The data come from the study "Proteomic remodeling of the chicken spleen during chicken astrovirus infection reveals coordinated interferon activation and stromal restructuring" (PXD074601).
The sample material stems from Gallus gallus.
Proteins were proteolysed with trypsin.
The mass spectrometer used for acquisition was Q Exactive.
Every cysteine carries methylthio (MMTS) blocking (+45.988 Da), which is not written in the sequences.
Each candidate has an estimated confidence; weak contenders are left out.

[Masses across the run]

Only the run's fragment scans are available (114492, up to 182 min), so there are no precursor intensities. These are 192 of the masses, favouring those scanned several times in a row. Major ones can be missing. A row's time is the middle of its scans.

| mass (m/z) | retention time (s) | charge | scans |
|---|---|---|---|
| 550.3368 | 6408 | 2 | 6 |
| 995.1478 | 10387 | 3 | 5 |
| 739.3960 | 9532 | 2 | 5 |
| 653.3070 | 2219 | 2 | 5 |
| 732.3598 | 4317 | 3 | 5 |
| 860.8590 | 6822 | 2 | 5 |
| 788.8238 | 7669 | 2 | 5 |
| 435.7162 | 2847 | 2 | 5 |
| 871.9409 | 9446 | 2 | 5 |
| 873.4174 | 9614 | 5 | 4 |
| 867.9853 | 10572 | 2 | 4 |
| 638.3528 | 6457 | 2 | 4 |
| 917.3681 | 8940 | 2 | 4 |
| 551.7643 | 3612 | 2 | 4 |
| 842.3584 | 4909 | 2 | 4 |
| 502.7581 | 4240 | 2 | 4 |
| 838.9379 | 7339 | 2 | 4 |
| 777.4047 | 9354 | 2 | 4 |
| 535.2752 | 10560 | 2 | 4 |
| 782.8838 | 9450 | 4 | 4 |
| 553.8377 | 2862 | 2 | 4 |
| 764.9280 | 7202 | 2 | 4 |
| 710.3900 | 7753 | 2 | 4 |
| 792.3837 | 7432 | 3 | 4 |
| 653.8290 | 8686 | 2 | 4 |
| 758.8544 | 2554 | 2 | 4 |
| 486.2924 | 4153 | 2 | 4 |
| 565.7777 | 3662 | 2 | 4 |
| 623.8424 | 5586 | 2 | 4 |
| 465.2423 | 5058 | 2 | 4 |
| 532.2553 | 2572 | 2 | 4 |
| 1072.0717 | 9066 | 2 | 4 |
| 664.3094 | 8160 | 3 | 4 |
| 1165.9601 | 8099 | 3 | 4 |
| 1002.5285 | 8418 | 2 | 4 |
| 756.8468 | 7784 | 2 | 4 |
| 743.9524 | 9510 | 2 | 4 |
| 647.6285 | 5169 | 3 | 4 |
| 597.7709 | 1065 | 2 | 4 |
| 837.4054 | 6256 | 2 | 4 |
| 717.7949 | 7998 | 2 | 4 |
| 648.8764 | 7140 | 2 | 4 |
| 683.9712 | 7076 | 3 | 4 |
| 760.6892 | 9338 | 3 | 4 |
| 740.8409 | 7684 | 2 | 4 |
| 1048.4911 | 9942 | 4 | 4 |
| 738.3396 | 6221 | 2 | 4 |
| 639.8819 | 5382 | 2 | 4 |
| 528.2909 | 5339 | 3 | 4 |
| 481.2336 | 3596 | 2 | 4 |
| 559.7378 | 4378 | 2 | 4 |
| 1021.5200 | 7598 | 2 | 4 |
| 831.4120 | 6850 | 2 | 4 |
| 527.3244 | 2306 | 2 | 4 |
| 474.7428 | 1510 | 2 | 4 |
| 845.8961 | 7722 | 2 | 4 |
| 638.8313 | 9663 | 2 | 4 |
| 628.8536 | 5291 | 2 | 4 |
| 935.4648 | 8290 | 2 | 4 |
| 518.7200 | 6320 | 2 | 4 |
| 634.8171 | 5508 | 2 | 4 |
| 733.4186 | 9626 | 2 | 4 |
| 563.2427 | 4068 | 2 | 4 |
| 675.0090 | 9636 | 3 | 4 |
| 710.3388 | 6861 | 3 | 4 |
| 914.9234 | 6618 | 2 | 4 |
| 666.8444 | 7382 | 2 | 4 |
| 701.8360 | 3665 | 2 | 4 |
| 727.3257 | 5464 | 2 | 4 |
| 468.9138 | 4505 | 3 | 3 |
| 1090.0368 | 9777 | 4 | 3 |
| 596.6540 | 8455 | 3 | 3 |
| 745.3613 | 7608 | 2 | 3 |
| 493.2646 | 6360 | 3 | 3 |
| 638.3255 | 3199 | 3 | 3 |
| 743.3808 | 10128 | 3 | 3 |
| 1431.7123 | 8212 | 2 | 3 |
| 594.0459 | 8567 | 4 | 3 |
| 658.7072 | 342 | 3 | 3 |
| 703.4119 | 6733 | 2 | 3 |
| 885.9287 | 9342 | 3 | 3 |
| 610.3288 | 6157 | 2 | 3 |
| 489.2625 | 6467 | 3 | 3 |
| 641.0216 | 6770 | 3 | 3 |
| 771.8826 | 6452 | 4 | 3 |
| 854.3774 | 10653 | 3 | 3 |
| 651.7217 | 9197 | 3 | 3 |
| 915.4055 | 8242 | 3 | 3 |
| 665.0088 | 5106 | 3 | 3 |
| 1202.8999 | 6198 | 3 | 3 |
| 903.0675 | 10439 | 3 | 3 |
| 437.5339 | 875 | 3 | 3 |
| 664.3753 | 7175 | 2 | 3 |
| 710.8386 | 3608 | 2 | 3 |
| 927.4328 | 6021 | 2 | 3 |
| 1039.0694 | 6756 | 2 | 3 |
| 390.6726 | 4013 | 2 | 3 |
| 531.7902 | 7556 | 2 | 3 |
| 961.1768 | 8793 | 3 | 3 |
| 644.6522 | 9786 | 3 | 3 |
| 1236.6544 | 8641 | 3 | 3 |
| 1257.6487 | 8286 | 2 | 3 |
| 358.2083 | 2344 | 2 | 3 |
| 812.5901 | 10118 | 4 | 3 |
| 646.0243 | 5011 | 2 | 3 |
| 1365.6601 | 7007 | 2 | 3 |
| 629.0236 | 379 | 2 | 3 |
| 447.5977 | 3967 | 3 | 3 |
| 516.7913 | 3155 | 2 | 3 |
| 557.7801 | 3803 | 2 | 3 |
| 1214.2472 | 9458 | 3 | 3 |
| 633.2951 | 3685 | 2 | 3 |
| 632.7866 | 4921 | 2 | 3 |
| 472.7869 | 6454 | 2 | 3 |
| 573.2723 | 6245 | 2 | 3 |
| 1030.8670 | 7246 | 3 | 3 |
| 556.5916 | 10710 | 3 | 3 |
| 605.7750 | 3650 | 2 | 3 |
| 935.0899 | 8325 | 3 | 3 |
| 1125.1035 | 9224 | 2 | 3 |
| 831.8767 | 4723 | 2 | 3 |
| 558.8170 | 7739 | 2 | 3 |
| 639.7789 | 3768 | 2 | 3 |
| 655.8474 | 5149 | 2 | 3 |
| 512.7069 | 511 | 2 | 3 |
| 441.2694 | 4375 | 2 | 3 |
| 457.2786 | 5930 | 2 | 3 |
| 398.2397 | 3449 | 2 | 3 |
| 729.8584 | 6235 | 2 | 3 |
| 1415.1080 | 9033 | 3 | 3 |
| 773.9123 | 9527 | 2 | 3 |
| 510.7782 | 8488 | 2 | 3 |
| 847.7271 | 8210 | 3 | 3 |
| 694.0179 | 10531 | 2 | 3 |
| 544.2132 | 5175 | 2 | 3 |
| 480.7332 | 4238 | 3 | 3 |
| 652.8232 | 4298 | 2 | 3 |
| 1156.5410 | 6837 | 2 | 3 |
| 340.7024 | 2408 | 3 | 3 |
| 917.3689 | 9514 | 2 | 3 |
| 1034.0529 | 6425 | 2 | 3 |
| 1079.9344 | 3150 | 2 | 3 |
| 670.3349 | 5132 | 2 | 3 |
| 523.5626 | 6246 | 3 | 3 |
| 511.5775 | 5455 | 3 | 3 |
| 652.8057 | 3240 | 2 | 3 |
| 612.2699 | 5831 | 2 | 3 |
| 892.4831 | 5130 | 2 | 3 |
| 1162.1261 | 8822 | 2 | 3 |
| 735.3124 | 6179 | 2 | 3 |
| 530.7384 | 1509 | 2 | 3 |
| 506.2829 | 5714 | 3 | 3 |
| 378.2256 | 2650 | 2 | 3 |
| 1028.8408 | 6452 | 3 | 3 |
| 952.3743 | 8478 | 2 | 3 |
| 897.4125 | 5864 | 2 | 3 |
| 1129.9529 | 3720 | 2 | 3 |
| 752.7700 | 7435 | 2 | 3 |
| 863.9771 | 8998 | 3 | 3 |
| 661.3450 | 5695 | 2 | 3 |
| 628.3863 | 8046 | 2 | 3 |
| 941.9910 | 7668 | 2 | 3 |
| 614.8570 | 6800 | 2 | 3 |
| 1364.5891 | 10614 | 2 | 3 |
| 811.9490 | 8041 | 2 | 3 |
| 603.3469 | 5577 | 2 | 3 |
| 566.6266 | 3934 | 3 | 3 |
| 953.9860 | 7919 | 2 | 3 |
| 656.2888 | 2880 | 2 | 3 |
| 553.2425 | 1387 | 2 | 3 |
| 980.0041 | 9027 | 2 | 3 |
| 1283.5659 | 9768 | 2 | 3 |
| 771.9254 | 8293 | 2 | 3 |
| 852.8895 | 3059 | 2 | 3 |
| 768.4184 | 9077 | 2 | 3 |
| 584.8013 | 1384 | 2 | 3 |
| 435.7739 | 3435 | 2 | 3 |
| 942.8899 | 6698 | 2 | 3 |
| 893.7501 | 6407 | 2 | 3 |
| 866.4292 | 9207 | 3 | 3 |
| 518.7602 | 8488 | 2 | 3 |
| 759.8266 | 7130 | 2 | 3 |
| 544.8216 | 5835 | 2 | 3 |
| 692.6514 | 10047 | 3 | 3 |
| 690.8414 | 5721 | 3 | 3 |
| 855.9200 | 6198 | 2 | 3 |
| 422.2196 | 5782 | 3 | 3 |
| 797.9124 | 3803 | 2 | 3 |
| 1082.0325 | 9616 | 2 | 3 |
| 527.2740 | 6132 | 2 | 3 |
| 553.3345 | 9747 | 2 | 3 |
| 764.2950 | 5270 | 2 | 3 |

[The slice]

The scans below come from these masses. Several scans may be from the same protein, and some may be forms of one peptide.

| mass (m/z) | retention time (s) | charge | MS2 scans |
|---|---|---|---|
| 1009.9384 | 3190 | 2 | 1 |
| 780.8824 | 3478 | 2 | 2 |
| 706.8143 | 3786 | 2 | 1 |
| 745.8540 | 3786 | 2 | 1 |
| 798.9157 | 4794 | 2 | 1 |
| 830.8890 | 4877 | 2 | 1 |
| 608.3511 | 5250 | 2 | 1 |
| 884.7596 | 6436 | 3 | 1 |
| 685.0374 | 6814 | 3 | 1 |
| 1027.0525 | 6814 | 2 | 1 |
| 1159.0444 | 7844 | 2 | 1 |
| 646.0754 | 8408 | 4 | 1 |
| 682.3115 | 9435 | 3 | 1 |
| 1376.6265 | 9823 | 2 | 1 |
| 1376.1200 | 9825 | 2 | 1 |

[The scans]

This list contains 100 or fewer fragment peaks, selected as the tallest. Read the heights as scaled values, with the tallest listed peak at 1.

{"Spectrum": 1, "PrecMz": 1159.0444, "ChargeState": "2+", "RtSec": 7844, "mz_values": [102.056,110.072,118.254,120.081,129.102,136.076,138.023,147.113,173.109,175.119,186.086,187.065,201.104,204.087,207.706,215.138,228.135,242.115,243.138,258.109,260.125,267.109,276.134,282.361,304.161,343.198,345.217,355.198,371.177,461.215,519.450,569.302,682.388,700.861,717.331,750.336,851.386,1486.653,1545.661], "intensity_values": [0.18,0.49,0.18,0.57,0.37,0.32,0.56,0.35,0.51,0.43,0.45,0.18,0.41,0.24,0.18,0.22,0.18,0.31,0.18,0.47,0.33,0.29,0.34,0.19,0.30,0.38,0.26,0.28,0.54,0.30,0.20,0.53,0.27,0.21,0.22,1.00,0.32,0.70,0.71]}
Candidate peptides:
* TASIVADLSETTFETPYGEER at M+1, probability 0.90
Protein: Aladin WD repeat nucleoporin (AAAS, A0A8V1A1E1)
Assigned peaks:
m/z 175.119: y1
m/z 304.161: y2
m/z 750.336: y6
m/z 851.386: y7
m/z 1545.661: y13
m/z 260.125: b3
m/z 242.115: b3-H2O
m/z 355.198: b4-H2O
m/z 102.056: immonium E
m/z 120.081: immonium F
m/z 136.076: immonium Y

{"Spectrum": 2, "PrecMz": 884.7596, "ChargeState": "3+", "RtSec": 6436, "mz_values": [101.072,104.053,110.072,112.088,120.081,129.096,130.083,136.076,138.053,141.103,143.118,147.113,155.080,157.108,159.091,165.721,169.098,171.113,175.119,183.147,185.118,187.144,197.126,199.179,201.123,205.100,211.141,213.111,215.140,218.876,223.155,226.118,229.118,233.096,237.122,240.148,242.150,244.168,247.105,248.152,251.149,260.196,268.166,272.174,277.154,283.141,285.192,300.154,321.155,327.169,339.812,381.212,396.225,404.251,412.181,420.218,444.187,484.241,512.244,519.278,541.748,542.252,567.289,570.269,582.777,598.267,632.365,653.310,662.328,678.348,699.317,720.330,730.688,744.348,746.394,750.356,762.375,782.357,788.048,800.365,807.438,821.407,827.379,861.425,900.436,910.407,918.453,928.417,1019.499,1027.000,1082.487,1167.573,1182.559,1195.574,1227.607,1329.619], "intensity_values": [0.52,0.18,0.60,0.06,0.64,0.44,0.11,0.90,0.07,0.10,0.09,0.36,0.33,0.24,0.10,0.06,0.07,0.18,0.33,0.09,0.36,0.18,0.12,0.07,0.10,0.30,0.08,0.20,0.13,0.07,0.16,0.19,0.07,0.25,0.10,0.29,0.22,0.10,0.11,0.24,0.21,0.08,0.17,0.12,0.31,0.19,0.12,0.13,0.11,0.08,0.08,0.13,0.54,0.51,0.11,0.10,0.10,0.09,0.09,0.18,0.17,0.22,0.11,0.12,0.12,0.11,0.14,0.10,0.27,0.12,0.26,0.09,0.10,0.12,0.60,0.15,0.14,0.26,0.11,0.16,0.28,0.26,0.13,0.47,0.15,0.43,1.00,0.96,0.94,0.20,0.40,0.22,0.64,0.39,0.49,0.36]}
Candidate peptides:
* TMEVHTTQPGLQFYTGN(deam)NLDGSLK, probability 0.80
* TMEVHTTQPGLQFYTGNN(deam)LDGSLK, probability 0.15
Protein: Aldose 1-epimerase (GALM, A0A8V0YZL3)
Assigned peaks (first sequence):
m/z 147.113: y1
m/z 260.196: y2
m/z 404.251: y4
m/z 519.278: y5
m/z 632.365: y6
m/z 746.394: y7
m/z 861.425: y8
m/z 918.453: y9
m/z 1019.499: y10
m/z 1182.559: y11
m/z 1329.619: y12
m/z 233.096: b2
m/z 598.267: b5
m/z 699.317: b6
m/z 800.365: b7
m/z 928.417: b8
m/z 1082.487: b10
m/z 541.748: b10^2
m/z 1195.574: b11
m/z 662.328: b12^2
m/z 900.436: y9-H2O
m/z 582.777: y11-H2O^2
m/z 720.330: y13-H2O^2
m/z 782.357: b7-H2O
m/z 910.407: b8-H2O
m/z 653.310: b12-H2O^2
m/z 205.100: a2
m/z 570.269: a5
m/z 143.118: GL-CO internal
m/z 155.080: PG internal
m/z 171.113: GL internal
m/z 201.123: SL internal
m/z 226.118: QP internal
m/z 229.118: EV internal
m/z 242.150: LQ internal
m/z 268.166: PGL internal
m/z 283.141: QPG internal
m/z 327.169: TQP internal
m/z 396.225: QPGL internal
m/z 101.072: immonium Q
m/z 104.053: immonium M
m/z 110.072: immonium H
m/z 120.081: immonium F
m/z 136.076: immonium Y
m/z 542.252: b10^2 iso1

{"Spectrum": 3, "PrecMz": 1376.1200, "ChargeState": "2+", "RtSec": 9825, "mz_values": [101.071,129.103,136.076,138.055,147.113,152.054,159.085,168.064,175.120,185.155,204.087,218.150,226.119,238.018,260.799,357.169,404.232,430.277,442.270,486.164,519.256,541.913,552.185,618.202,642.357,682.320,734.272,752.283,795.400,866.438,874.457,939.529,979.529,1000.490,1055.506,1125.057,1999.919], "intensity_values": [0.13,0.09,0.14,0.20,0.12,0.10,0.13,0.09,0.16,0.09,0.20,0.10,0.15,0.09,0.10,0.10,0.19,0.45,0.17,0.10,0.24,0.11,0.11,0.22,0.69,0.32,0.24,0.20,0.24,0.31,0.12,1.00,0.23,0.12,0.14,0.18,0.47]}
Candidate peptides:
* GYGDSSGQPSESGFTTDVLALYDWAK, probability 0.90
Protein: Abhydrolase domain containing 12B (ABHD12B, A0A8V0ZB68)
Assigned peaks:
m/z 147.113: y1
m/z 218.150: y2
m/z 404.232: y3
m/z 519.256: y4
m/z 682.320: y5
m/z 795.400: y6
m/z 866.438: y7
m/z 979.529: y8
m/z 1000.490: y18^2
m/z 752.283: b8
m/z 129.103: y1-H2O
m/z 1055.506: y19-H2O^2
m/z 734.272: b8-H2O
m/z 101.071: immonium Q
m/z 136.076: immonium Y

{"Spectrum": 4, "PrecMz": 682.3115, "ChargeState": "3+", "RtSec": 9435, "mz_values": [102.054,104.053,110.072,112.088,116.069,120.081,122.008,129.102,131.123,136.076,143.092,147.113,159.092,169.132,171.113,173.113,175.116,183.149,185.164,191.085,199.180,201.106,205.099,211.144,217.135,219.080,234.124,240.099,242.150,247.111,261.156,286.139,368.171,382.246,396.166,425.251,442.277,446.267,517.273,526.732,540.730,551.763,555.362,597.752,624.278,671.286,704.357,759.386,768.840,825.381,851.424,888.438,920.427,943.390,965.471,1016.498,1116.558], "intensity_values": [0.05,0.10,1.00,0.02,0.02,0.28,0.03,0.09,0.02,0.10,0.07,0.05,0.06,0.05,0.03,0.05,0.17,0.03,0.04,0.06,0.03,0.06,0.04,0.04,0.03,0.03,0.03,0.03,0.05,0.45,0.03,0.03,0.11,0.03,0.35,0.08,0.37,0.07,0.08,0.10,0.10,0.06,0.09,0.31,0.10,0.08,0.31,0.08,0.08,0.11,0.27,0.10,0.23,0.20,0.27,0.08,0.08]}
Candidate peptides:
* (pyro)-QFHLDGFDHNFCLPLGR, probability 0.99
Protein: Aldose 1-epimerase (GALM, A0A8V0YZL3)
Assigned peaks:
m/z 442.277: y4
m/z 555.362: y5
m/z 704.357: y6
m/z 851.424: y7
m/z 965.471: y8
m/z 551.763: y9^2
m/z 768.840: y13^2
m/z 825.381: y14^2
m/z 396.166: b3
m/z 624.278: b5
m/z 943.390: b8
m/z 540.730: b9^2
m/z 597.752: b10^2
m/z 671.286: b11^2
m/z 425.251: y4-NH3
m/z 368.171: a3
m/z 171.113: LG internal
m/z 183.149: LP-CO internal
m/z 205.099: GF internal
m/z 211.144: LP internal
m/z 286.139: LDG internal
m/z 110.072: immonium H
m/z 112.088: immonium R-NH3
m/z 120.081: immonium F

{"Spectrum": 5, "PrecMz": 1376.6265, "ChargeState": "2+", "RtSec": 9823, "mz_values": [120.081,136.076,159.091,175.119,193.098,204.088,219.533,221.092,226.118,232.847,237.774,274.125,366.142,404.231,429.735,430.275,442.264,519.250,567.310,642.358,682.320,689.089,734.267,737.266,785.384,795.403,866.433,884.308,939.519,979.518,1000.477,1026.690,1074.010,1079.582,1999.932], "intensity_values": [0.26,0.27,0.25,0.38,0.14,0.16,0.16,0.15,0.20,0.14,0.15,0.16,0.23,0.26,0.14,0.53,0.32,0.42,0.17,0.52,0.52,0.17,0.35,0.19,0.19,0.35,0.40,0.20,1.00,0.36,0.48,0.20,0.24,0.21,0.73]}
Candidate peptides:
* GYGDSSGQPSESGFTTDVLALYDWAK at M+1, probability 0.90
Protein: Abhydrolase domain containing 12B (ABHD12B, A0A8V0ZB68)
Assigned peaks:
m/z 404.231: y3
m/z 519.250: y4
m/z 682.320: y5
m/z 795.403: y6
m/z 866.433: y7
m/z 979.518: y8
m/z 1999.932: y18
m/z 1000.477: y18^2
m/z 221.092: b2
m/z 734.267: b8-H2O
m/z 193.098: a2
m/z 226.118: QP internal
m/z 120.081: immonium F
m/z 136.076: immonium Y
m/z 159.091: immonium W

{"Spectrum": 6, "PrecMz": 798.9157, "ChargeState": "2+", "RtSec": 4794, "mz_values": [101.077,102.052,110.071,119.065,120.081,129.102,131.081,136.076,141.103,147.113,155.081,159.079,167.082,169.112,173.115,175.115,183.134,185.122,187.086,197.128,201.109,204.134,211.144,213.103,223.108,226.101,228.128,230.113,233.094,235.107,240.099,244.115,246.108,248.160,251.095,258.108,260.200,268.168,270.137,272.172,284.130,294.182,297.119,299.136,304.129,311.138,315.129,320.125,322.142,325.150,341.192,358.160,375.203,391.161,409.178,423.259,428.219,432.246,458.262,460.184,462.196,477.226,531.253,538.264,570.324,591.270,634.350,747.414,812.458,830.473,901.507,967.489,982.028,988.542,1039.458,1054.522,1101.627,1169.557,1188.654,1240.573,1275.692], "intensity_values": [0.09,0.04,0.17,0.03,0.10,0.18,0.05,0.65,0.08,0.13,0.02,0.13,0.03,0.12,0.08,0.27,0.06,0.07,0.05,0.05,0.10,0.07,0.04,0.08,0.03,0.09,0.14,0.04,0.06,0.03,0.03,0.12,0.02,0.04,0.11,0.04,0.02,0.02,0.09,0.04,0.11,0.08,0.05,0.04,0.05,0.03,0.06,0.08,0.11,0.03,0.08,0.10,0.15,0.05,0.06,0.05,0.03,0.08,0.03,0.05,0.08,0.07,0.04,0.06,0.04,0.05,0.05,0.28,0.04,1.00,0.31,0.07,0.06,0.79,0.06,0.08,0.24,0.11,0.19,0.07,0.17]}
Candidate peptides:
* SAYSSLSAPVSSVSVR, probability 0.99
Protein: Neurofilament light polypeptide (NEFL, A0A8V0Z8M9)
Assigned peaks:
m/z 634.350: y6
m/z 830.473: y8
m/z 901.507: y9
m/z 988.542: y10
m/z 1101.627: y11
m/z 1188.654: y12
m/z 1275.692: y13
m/z 159.079: b2
m/z 322.142: b3
m/z 409.178: b4
m/z 812.458: y8-H2O
m/z 304.129: b3-H2O
m/z 391.161: b4-H2O
m/z 591.270: b6-H2O
m/z 131.081: a2
m/z 197.128: PV internal
m/z 235.107: AY internal
m/z 268.168: APV internal
m/z 136.076: immonium Y

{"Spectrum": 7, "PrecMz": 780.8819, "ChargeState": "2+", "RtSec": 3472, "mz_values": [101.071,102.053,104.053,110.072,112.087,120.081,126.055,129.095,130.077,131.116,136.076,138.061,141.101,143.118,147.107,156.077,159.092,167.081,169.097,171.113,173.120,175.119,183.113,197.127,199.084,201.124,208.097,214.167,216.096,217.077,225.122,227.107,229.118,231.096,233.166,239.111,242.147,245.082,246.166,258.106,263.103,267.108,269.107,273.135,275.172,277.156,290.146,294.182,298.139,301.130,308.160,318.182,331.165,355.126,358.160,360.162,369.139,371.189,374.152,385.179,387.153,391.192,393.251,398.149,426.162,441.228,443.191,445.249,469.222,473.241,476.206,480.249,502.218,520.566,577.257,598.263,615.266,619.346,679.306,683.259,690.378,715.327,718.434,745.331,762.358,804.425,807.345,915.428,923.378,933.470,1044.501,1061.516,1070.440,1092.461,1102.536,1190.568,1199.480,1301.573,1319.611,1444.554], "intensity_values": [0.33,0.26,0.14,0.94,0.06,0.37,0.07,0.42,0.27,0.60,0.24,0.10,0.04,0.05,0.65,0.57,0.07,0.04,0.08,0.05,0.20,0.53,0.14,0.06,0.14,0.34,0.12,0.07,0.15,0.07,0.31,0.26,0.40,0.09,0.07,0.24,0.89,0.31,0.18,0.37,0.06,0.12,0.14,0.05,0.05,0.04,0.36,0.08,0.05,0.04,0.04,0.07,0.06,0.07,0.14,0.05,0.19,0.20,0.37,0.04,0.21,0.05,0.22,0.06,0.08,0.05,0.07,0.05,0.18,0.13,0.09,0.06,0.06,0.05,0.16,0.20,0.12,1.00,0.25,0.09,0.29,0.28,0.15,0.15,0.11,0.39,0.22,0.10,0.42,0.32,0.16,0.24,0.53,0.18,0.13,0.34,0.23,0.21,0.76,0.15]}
Candidate peptides:
* IQEEQENAPEFVK, probability 0.98
Protein: Family with sequence similarity 107 member B (FAM107B, A0A8V0XQT8)
Assigned peaks:
m/z 393.251: y3
m/z 619.346: y5
m/z 690.378: y6
m/z 804.425: y7
m/z 933.470: y8
m/z 1061.516: y9
m/z 1190.568: y10
m/z 1319.611: y11
m/z 242.147: b2
m/z 371.189: b3
m/z 1044.501: y9-NH3
m/z 715.327: y12-H2O^2
m/z 225.122: b2-NH3
m/z 298.139: APE internal
m/z 369.139: QEE-H2O internal
m/z 387.153: QEE internal
m/z 443.191: QENA internal
m/z 473.241: PEFV internal
m/z 101.071: immonium Q
m/z 120.081: immonium F

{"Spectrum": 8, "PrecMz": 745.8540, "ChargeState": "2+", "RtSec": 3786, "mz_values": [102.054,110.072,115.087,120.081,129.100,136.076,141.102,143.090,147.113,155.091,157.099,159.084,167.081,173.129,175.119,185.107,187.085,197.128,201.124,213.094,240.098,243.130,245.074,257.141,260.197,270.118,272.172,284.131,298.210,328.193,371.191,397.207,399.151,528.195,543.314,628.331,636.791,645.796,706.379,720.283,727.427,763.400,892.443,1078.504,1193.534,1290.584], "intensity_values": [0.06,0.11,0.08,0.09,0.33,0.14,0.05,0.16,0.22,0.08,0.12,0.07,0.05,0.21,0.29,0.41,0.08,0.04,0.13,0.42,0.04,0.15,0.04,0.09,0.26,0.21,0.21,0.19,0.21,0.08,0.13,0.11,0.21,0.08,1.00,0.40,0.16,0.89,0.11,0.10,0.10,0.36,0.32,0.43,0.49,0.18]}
Candidate peptides:
* LSPDGEEGYPGELK, probability 0.99
Protein: Aldose 1-epimerase (GALM, A0A8V0YZL3)
Assigned peaks:
m/z 147.113: y1
m/z 260.197: y2
m/z 543.314: y5
m/z 706.379: y6
m/z 763.400: y7
m/z 892.443: y8
m/z 1078.504: y10
m/z 1193.534: y11
m/z 1290.584: y12
m/z 645.796: y12^2
m/z 201.124: b2
m/z 636.791: y12-H2O^2
m/z 173.129: a2
m/z 397.207: PGEL internal
m/z 399.151: PDGE internal
m/z 528.195: PDGEE internal
m/z 102.054: immonium E
m/z 136.076: immonium Y

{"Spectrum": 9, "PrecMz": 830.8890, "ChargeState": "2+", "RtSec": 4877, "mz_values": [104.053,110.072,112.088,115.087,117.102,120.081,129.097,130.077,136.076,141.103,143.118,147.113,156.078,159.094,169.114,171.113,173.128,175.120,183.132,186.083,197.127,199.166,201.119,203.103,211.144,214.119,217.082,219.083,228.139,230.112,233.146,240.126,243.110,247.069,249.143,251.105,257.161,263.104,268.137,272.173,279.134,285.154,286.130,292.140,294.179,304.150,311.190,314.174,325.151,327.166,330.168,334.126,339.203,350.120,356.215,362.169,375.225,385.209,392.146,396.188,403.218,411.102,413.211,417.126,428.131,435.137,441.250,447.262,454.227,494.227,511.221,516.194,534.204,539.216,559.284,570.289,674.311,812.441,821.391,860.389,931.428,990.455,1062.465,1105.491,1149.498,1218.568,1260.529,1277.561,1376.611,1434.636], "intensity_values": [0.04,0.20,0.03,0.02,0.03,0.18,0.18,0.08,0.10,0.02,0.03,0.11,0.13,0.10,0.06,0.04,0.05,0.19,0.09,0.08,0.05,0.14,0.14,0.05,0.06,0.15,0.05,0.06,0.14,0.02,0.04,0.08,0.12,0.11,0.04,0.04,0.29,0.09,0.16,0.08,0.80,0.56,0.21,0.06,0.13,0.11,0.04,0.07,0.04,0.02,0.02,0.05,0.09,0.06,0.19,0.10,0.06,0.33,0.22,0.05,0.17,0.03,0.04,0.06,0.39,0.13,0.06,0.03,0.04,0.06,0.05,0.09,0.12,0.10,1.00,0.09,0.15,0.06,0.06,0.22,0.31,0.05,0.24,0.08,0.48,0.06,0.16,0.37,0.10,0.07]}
Candidate peptides:
* VGGAVQSMAWDPTGER, probability 0.99
Protein: Aladin WD repeat nucleoporin (AAAS, A0A8V1A1E1)
Assigned peaks:
m/z 175.120: y1
m/z 559.284: y5
m/z 674.311: y6
m/z 860.389: y7
m/z 931.428: y8
m/z 1062.465: y9
m/z 1149.498: y10
m/z 1277.561: y11
m/z 214.119: b3
m/z 285.154: b4
m/z 1260.529: y11-NH3
m/z 257.161: a4
m/z 104.053: immonium M
m/z 112.088: immonium R-NH3
m/z 159.094: immonium W

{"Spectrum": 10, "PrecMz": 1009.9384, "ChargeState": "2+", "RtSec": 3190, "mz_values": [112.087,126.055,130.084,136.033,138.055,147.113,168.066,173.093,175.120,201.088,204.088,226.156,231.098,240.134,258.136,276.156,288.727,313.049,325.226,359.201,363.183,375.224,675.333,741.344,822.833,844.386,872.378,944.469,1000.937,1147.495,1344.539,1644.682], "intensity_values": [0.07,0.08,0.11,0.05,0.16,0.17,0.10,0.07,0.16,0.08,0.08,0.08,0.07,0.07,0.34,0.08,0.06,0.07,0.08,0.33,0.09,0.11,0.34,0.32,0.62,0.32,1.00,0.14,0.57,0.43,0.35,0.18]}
Candidate peptides:
* RENFGHMPMEDGGGEVEK, probability 0.90
Protein: Aldose 1-epimerase (GALM, A0A8V0YZL3)
Assigned peaks:
m/z 147.113: y1
m/z 276.156: y2
m/z 375.224: y3
m/z 675.333: y7
m/z 1147.495: y11
m/z 741.344: b6
m/z 872.378: b7
m/z 1344.539: b11
m/z 822.833: b15^2
m/z 130.084: y1-NH3
m/z 844.386: a7
m/z 1000.937: p-H2O^2
m/z 112.087: immonium R-NH3

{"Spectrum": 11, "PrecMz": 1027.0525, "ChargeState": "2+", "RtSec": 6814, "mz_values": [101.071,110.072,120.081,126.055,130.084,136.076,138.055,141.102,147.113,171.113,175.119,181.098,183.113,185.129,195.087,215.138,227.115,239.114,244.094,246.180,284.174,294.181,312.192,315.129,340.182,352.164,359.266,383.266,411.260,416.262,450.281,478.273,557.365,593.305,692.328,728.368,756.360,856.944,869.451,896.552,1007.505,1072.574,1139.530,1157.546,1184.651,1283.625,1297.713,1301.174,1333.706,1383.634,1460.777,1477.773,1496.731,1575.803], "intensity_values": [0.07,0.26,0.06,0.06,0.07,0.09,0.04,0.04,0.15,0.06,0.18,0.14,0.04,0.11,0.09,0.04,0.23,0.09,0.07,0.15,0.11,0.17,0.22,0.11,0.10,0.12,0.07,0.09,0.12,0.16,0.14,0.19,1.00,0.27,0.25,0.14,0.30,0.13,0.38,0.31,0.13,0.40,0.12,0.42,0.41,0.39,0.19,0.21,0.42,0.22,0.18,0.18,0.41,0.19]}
Candidate peptides:
* LGLGHDYISSNPELPTLVK, probability 0.99
Protein: Abhydrolase domain containing 12B (ABHD12B, A0A8V0ZB68)
Assigned peaks:
m/z 147.113: y1
m/z 246.180: y2
m/z 359.266: y3
m/z 557.365: y5
m/z 896.552: y8
m/z 1184.651: y11
m/z 1297.713: y12
m/z 1460.777: y13
m/z 1575.803: y14
m/z 856.944: y15^2
m/z 171.113: b2
m/z 478.273: b5
m/z 593.305: b6
m/z 756.360: b7
m/z 869.451: b8
m/z 1157.546: b11
m/z 1383.634: b13
m/z 692.328: b13^2
m/z 1496.731: b14
m/z 1139.530: b11-H2O
m/z 450.281: a5
m/z 728.368: a7
m/z 195.087: GH internal
m/z 215.138: TL internal
m/z 294.181: LPT-H2O internal
m/z 312.192: LPT internal
m/z 411.260: PTLV internal
m/z 110.072: immonium H
m/z 136.076: immonium Y

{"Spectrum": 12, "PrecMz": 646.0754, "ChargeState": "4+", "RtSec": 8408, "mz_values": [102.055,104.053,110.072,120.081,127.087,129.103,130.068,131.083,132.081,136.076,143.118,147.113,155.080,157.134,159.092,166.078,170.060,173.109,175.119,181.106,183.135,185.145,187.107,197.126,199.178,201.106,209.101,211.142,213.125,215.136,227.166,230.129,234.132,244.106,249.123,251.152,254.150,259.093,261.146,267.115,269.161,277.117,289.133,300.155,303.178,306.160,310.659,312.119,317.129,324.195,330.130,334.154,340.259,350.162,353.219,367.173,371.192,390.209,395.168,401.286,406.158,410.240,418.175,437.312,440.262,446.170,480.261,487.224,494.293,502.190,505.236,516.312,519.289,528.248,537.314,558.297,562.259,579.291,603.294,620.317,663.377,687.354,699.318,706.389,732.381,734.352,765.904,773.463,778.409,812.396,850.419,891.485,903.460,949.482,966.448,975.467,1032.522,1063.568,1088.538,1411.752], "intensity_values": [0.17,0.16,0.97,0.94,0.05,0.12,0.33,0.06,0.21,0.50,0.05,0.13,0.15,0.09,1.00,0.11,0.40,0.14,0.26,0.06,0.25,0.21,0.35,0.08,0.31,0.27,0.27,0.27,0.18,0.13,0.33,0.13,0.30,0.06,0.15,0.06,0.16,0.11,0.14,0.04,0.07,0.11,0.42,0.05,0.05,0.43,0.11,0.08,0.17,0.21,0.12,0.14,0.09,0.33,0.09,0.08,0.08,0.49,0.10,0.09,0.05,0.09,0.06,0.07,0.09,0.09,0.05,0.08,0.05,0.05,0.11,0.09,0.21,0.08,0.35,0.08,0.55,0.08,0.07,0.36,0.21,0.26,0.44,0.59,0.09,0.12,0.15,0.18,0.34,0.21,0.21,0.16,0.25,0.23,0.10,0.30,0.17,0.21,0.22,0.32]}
Candidate peptides:
* WFEEALADAHPIIIYLHGN(deam)GGTR, probability 0.99
Protein: Abhydrolase domain containing 12B (ABHD12B, A0A8V0ZB68)
Assigned peaks:
m/z 175.119: y1
m/z 390.209: y4
m/z 505.236: y5
m/z 562.259: y6
m/z 699.318: y7
m/z 350.162: y7^2
m/z 812.396: y8
m/z 975.467: y9
m/z 1088.538: y10
m/z 1411.752: y13
m/z 706.389: y13^2
m/z 903.460: y17^2
m/z 334.154: b2
m/z 487.224: y5-H2O
m/z 765.904: y14-H2O^2
m/z 306.160: a2
m/z 211.142: PI internal
m/z 249.123: FE-CO internal
m/z 251.152: LH internal
m/z 259.093: EE internal
m/z 277.117: FE internal
m/z 300.155: LAD internal
m/z 312.119: EEA-H2O internal
m/z 330.130: EEA internal
m/z 340.259: III internal
m/z 371.192: ALAD internal
m/z 395.168: ADAH internal
m/z 406.158: FEE internal
m/z 437.312: PIII internal
m/z 102.055: immonium E
m/z 110.072: immonium H
m/z 120.081: immonium F
m/z 136.076: immonium Y
m/z 159.092: immonium W

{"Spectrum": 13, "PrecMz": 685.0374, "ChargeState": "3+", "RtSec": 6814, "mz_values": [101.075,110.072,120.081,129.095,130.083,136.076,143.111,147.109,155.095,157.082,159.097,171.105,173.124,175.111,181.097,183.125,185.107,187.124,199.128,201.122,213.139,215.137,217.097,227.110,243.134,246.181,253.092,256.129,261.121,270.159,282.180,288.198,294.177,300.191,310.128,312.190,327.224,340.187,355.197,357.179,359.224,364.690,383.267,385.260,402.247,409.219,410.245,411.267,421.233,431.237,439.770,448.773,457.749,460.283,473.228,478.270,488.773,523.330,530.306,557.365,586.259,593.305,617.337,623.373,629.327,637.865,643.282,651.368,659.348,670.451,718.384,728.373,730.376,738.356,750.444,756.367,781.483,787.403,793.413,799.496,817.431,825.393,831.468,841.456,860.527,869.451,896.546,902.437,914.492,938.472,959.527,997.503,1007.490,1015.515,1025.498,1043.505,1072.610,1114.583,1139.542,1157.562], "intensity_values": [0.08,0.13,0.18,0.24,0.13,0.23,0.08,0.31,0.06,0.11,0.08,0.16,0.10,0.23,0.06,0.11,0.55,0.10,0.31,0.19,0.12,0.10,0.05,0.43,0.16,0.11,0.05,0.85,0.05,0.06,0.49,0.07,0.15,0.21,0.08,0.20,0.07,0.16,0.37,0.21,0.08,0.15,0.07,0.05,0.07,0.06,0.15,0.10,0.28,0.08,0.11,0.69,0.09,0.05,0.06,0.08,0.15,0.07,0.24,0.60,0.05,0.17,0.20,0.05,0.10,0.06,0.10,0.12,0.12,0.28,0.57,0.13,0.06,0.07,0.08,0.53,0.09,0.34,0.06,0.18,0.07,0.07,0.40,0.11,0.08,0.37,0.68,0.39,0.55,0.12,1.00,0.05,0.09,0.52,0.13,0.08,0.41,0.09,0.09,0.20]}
Same neutral mass as scan 11, at another charge and at about the same time. Shared peaks include that scan's b5, b6, b7, b8, b11, y2, y5 and y8.
Candidate peptides:
* LGLGHDYISSNPELPTLVK, probability 0.99
Protein: Abhydrolase domain containing 12B (ABHD12B, A0A8V0ZB68)
Assigned peaks:
m/z 246.181: y2
m/z 557.365: y5
m/z 670.451: y6
m/z 799.496: y7
m/z 896.546: y8
m/z 448.773: y8^2
m/z 478.270: b5
m/z 593.305: b6
m/z 756.367: b7
m/z 869.451: b8
m/z 1043.505: b10
m/z 1157.562: b11
m/z 781.483: y7-H2O
m/z 439.770: y8-H2O^2
m/z 738.356: b7-H2O
m/z 938.472: b9-H2O
m/z 1025.498: b10-H2O
m/z 1139.542: b11-H2O
m/z 728.373: a7
m/z 841.456: a8
m/z 1015.515: a10
m/z 312.190: LPT internal
m/z 340.187: PEL internal
m/z 651.368: PELPTL internal
m/z 110.072: immonium H
m/z 136.076: immonium Y

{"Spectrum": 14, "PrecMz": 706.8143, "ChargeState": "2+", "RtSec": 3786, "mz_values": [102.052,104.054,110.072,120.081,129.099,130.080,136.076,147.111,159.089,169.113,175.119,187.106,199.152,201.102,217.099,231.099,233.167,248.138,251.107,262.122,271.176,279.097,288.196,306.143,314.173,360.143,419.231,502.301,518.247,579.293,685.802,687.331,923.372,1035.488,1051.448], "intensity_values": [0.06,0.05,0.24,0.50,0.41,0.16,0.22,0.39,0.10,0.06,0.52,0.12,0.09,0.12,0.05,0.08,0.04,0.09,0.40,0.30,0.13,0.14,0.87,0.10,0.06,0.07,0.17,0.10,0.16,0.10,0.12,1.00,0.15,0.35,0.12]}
Candidate peptides: not identified

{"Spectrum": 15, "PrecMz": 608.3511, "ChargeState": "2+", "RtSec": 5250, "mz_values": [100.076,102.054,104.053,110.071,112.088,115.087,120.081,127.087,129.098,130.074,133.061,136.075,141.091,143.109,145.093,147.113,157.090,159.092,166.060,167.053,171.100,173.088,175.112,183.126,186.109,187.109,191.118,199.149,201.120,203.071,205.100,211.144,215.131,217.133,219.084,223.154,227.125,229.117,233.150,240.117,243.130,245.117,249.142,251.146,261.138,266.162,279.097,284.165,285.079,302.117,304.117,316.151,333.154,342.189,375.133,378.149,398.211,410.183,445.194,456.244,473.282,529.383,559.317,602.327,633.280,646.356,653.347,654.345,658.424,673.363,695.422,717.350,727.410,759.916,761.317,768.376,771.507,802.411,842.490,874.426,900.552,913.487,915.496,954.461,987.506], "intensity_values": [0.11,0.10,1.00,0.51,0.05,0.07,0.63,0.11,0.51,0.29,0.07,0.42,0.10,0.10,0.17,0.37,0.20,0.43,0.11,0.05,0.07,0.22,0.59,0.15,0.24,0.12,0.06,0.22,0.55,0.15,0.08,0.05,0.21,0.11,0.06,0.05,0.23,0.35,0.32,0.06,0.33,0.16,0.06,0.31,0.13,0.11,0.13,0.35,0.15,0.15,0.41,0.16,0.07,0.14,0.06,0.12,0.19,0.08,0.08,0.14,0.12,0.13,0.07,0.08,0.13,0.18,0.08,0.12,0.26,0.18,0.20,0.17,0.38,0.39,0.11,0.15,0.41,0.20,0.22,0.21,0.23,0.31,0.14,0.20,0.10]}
Candidate peptides:
* SDLEIELLKR, probability 0.90
Protein: Family with sequence similarity 107 member B (FAM107B, A0A8V0XQT8)
Assigned peaks:
m/z 529.383: y4
m/z 658.424: y5
m/z 771.507: y6
m/z 900.552: y7
m/z 316.151: b3
m/z 445.194: b4
m/z 913.487: b8
m/z 102.054: immonium E
m/z 112.088: immonium R-NH3

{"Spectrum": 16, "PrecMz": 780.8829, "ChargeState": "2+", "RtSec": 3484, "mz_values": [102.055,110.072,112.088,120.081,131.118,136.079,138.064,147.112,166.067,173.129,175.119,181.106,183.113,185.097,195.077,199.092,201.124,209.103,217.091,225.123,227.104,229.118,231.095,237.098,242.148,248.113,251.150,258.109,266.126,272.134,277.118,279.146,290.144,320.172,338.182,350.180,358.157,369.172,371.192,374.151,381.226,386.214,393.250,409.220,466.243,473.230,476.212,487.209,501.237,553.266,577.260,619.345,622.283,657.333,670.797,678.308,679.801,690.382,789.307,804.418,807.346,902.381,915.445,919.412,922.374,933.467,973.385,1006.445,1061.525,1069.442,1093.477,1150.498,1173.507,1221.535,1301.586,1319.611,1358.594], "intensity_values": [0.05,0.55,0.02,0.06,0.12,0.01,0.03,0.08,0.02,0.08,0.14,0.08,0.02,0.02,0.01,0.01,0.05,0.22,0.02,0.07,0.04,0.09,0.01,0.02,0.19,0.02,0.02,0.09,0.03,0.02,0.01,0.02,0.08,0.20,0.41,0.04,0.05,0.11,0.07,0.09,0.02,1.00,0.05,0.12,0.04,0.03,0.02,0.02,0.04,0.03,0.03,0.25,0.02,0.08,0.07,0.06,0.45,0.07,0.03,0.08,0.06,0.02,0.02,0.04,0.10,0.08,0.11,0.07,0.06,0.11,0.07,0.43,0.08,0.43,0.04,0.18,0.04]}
The same precursor as scan 7 and at about the same time. The peaks in common include that scan's b3, y3, y5, y6, y7, y8, y9 and y11.
Candidate peptides:
* IQEEQENAPEFVK, probability 0.99
Protein: Family with sequence similarity 107 member B (FAM107B, A0A8V0XQT8)
Assigned peaks:
m/z 147.112: y1
m/z 393.250: y3
m/z 619.345: y5
m/z 690.382: y6
m/z 804.418: y7
m/z 933.467: y8
m/z 1061.525: y9
m/z 1319.611: y11
m/z 242.148: b2
m/z 371.192: b3
m/z 225.123: b2-NH3
m/z 1150.498: b10-H2O
m/z 102.055: immonium E
m/z 120.081: immonium F

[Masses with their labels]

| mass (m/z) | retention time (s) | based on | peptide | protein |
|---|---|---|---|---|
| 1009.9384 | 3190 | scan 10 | RENFGHMPMEDGGGEVEK | GALM |
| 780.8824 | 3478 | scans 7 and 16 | IQEEQENAPEFVK | FAM107B |
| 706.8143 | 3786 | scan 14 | not assigned | - |
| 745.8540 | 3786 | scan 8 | LSPDGEEGYPGELK | GALM |
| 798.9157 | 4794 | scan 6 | SAYSSLSAPVSSVSVR | NEFL |
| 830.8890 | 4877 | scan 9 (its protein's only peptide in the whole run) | VGGAVQSMAWDPTGER | AAAS (rests on one peptide) |
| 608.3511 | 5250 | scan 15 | SDLEIELLKR | FAM107B |
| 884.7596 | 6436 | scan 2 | TMEVHTTQPGLQFYTGN(deam)NLDGSLK (site uncertain) | GALM |
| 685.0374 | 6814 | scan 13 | LGLGHDYISSNPELPTLVK | ABHD12B |
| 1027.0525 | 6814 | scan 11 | LGLGHDYISSNPELPTLVK | ABHD12B |
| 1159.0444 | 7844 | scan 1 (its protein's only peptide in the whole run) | TASIVADLSETTFETPYGEER at M+1 | AAAS (rests on one peptide) |
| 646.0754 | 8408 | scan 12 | WFEEALADAHPIIIYLHGN(deam)GGTR | ABHD12B |
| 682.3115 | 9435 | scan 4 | (pyro)-QFHLDGFDHNFCLPLGR | GALM |
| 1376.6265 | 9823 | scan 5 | GYGDSSGQPSESGFTTDVLALYDWAK at M+1 | ABHD12B |
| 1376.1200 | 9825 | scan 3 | GYGDSSGQPSESGFTTDVLALYDWAK | ABHD12B |

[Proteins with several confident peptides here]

- Scans 1 and 9: 2 peptides of Aladin WD repeat nucleoporin (AAAS, A0A8V1A1E1). These scans cover residues 420-456 of its 565 residues.
- Scans 2, 4, 8 and 10: 4 peptides of Aldose 1-epimerase (GALM, A0A8V0YZL3). These scans cover residues 6-23, 134-147, 238-254 and 270-293 of its 344 residues.
- Scans 3, 5, 11, 12 and 13: 3 peptides of Abhydrolase domain containing 12B (ABHD12B, A0A8V0ZB68). These scans cover residues 151-173, 199-224 and 360-378 of its 384 residues.
- Scans 7, 15 and 16: 2 peptides of Family with sequence similarity 107 member B (FAM107B, A0A8V0XQT8). These scans cover residues 283-292 and 306-318 of its 336 residues.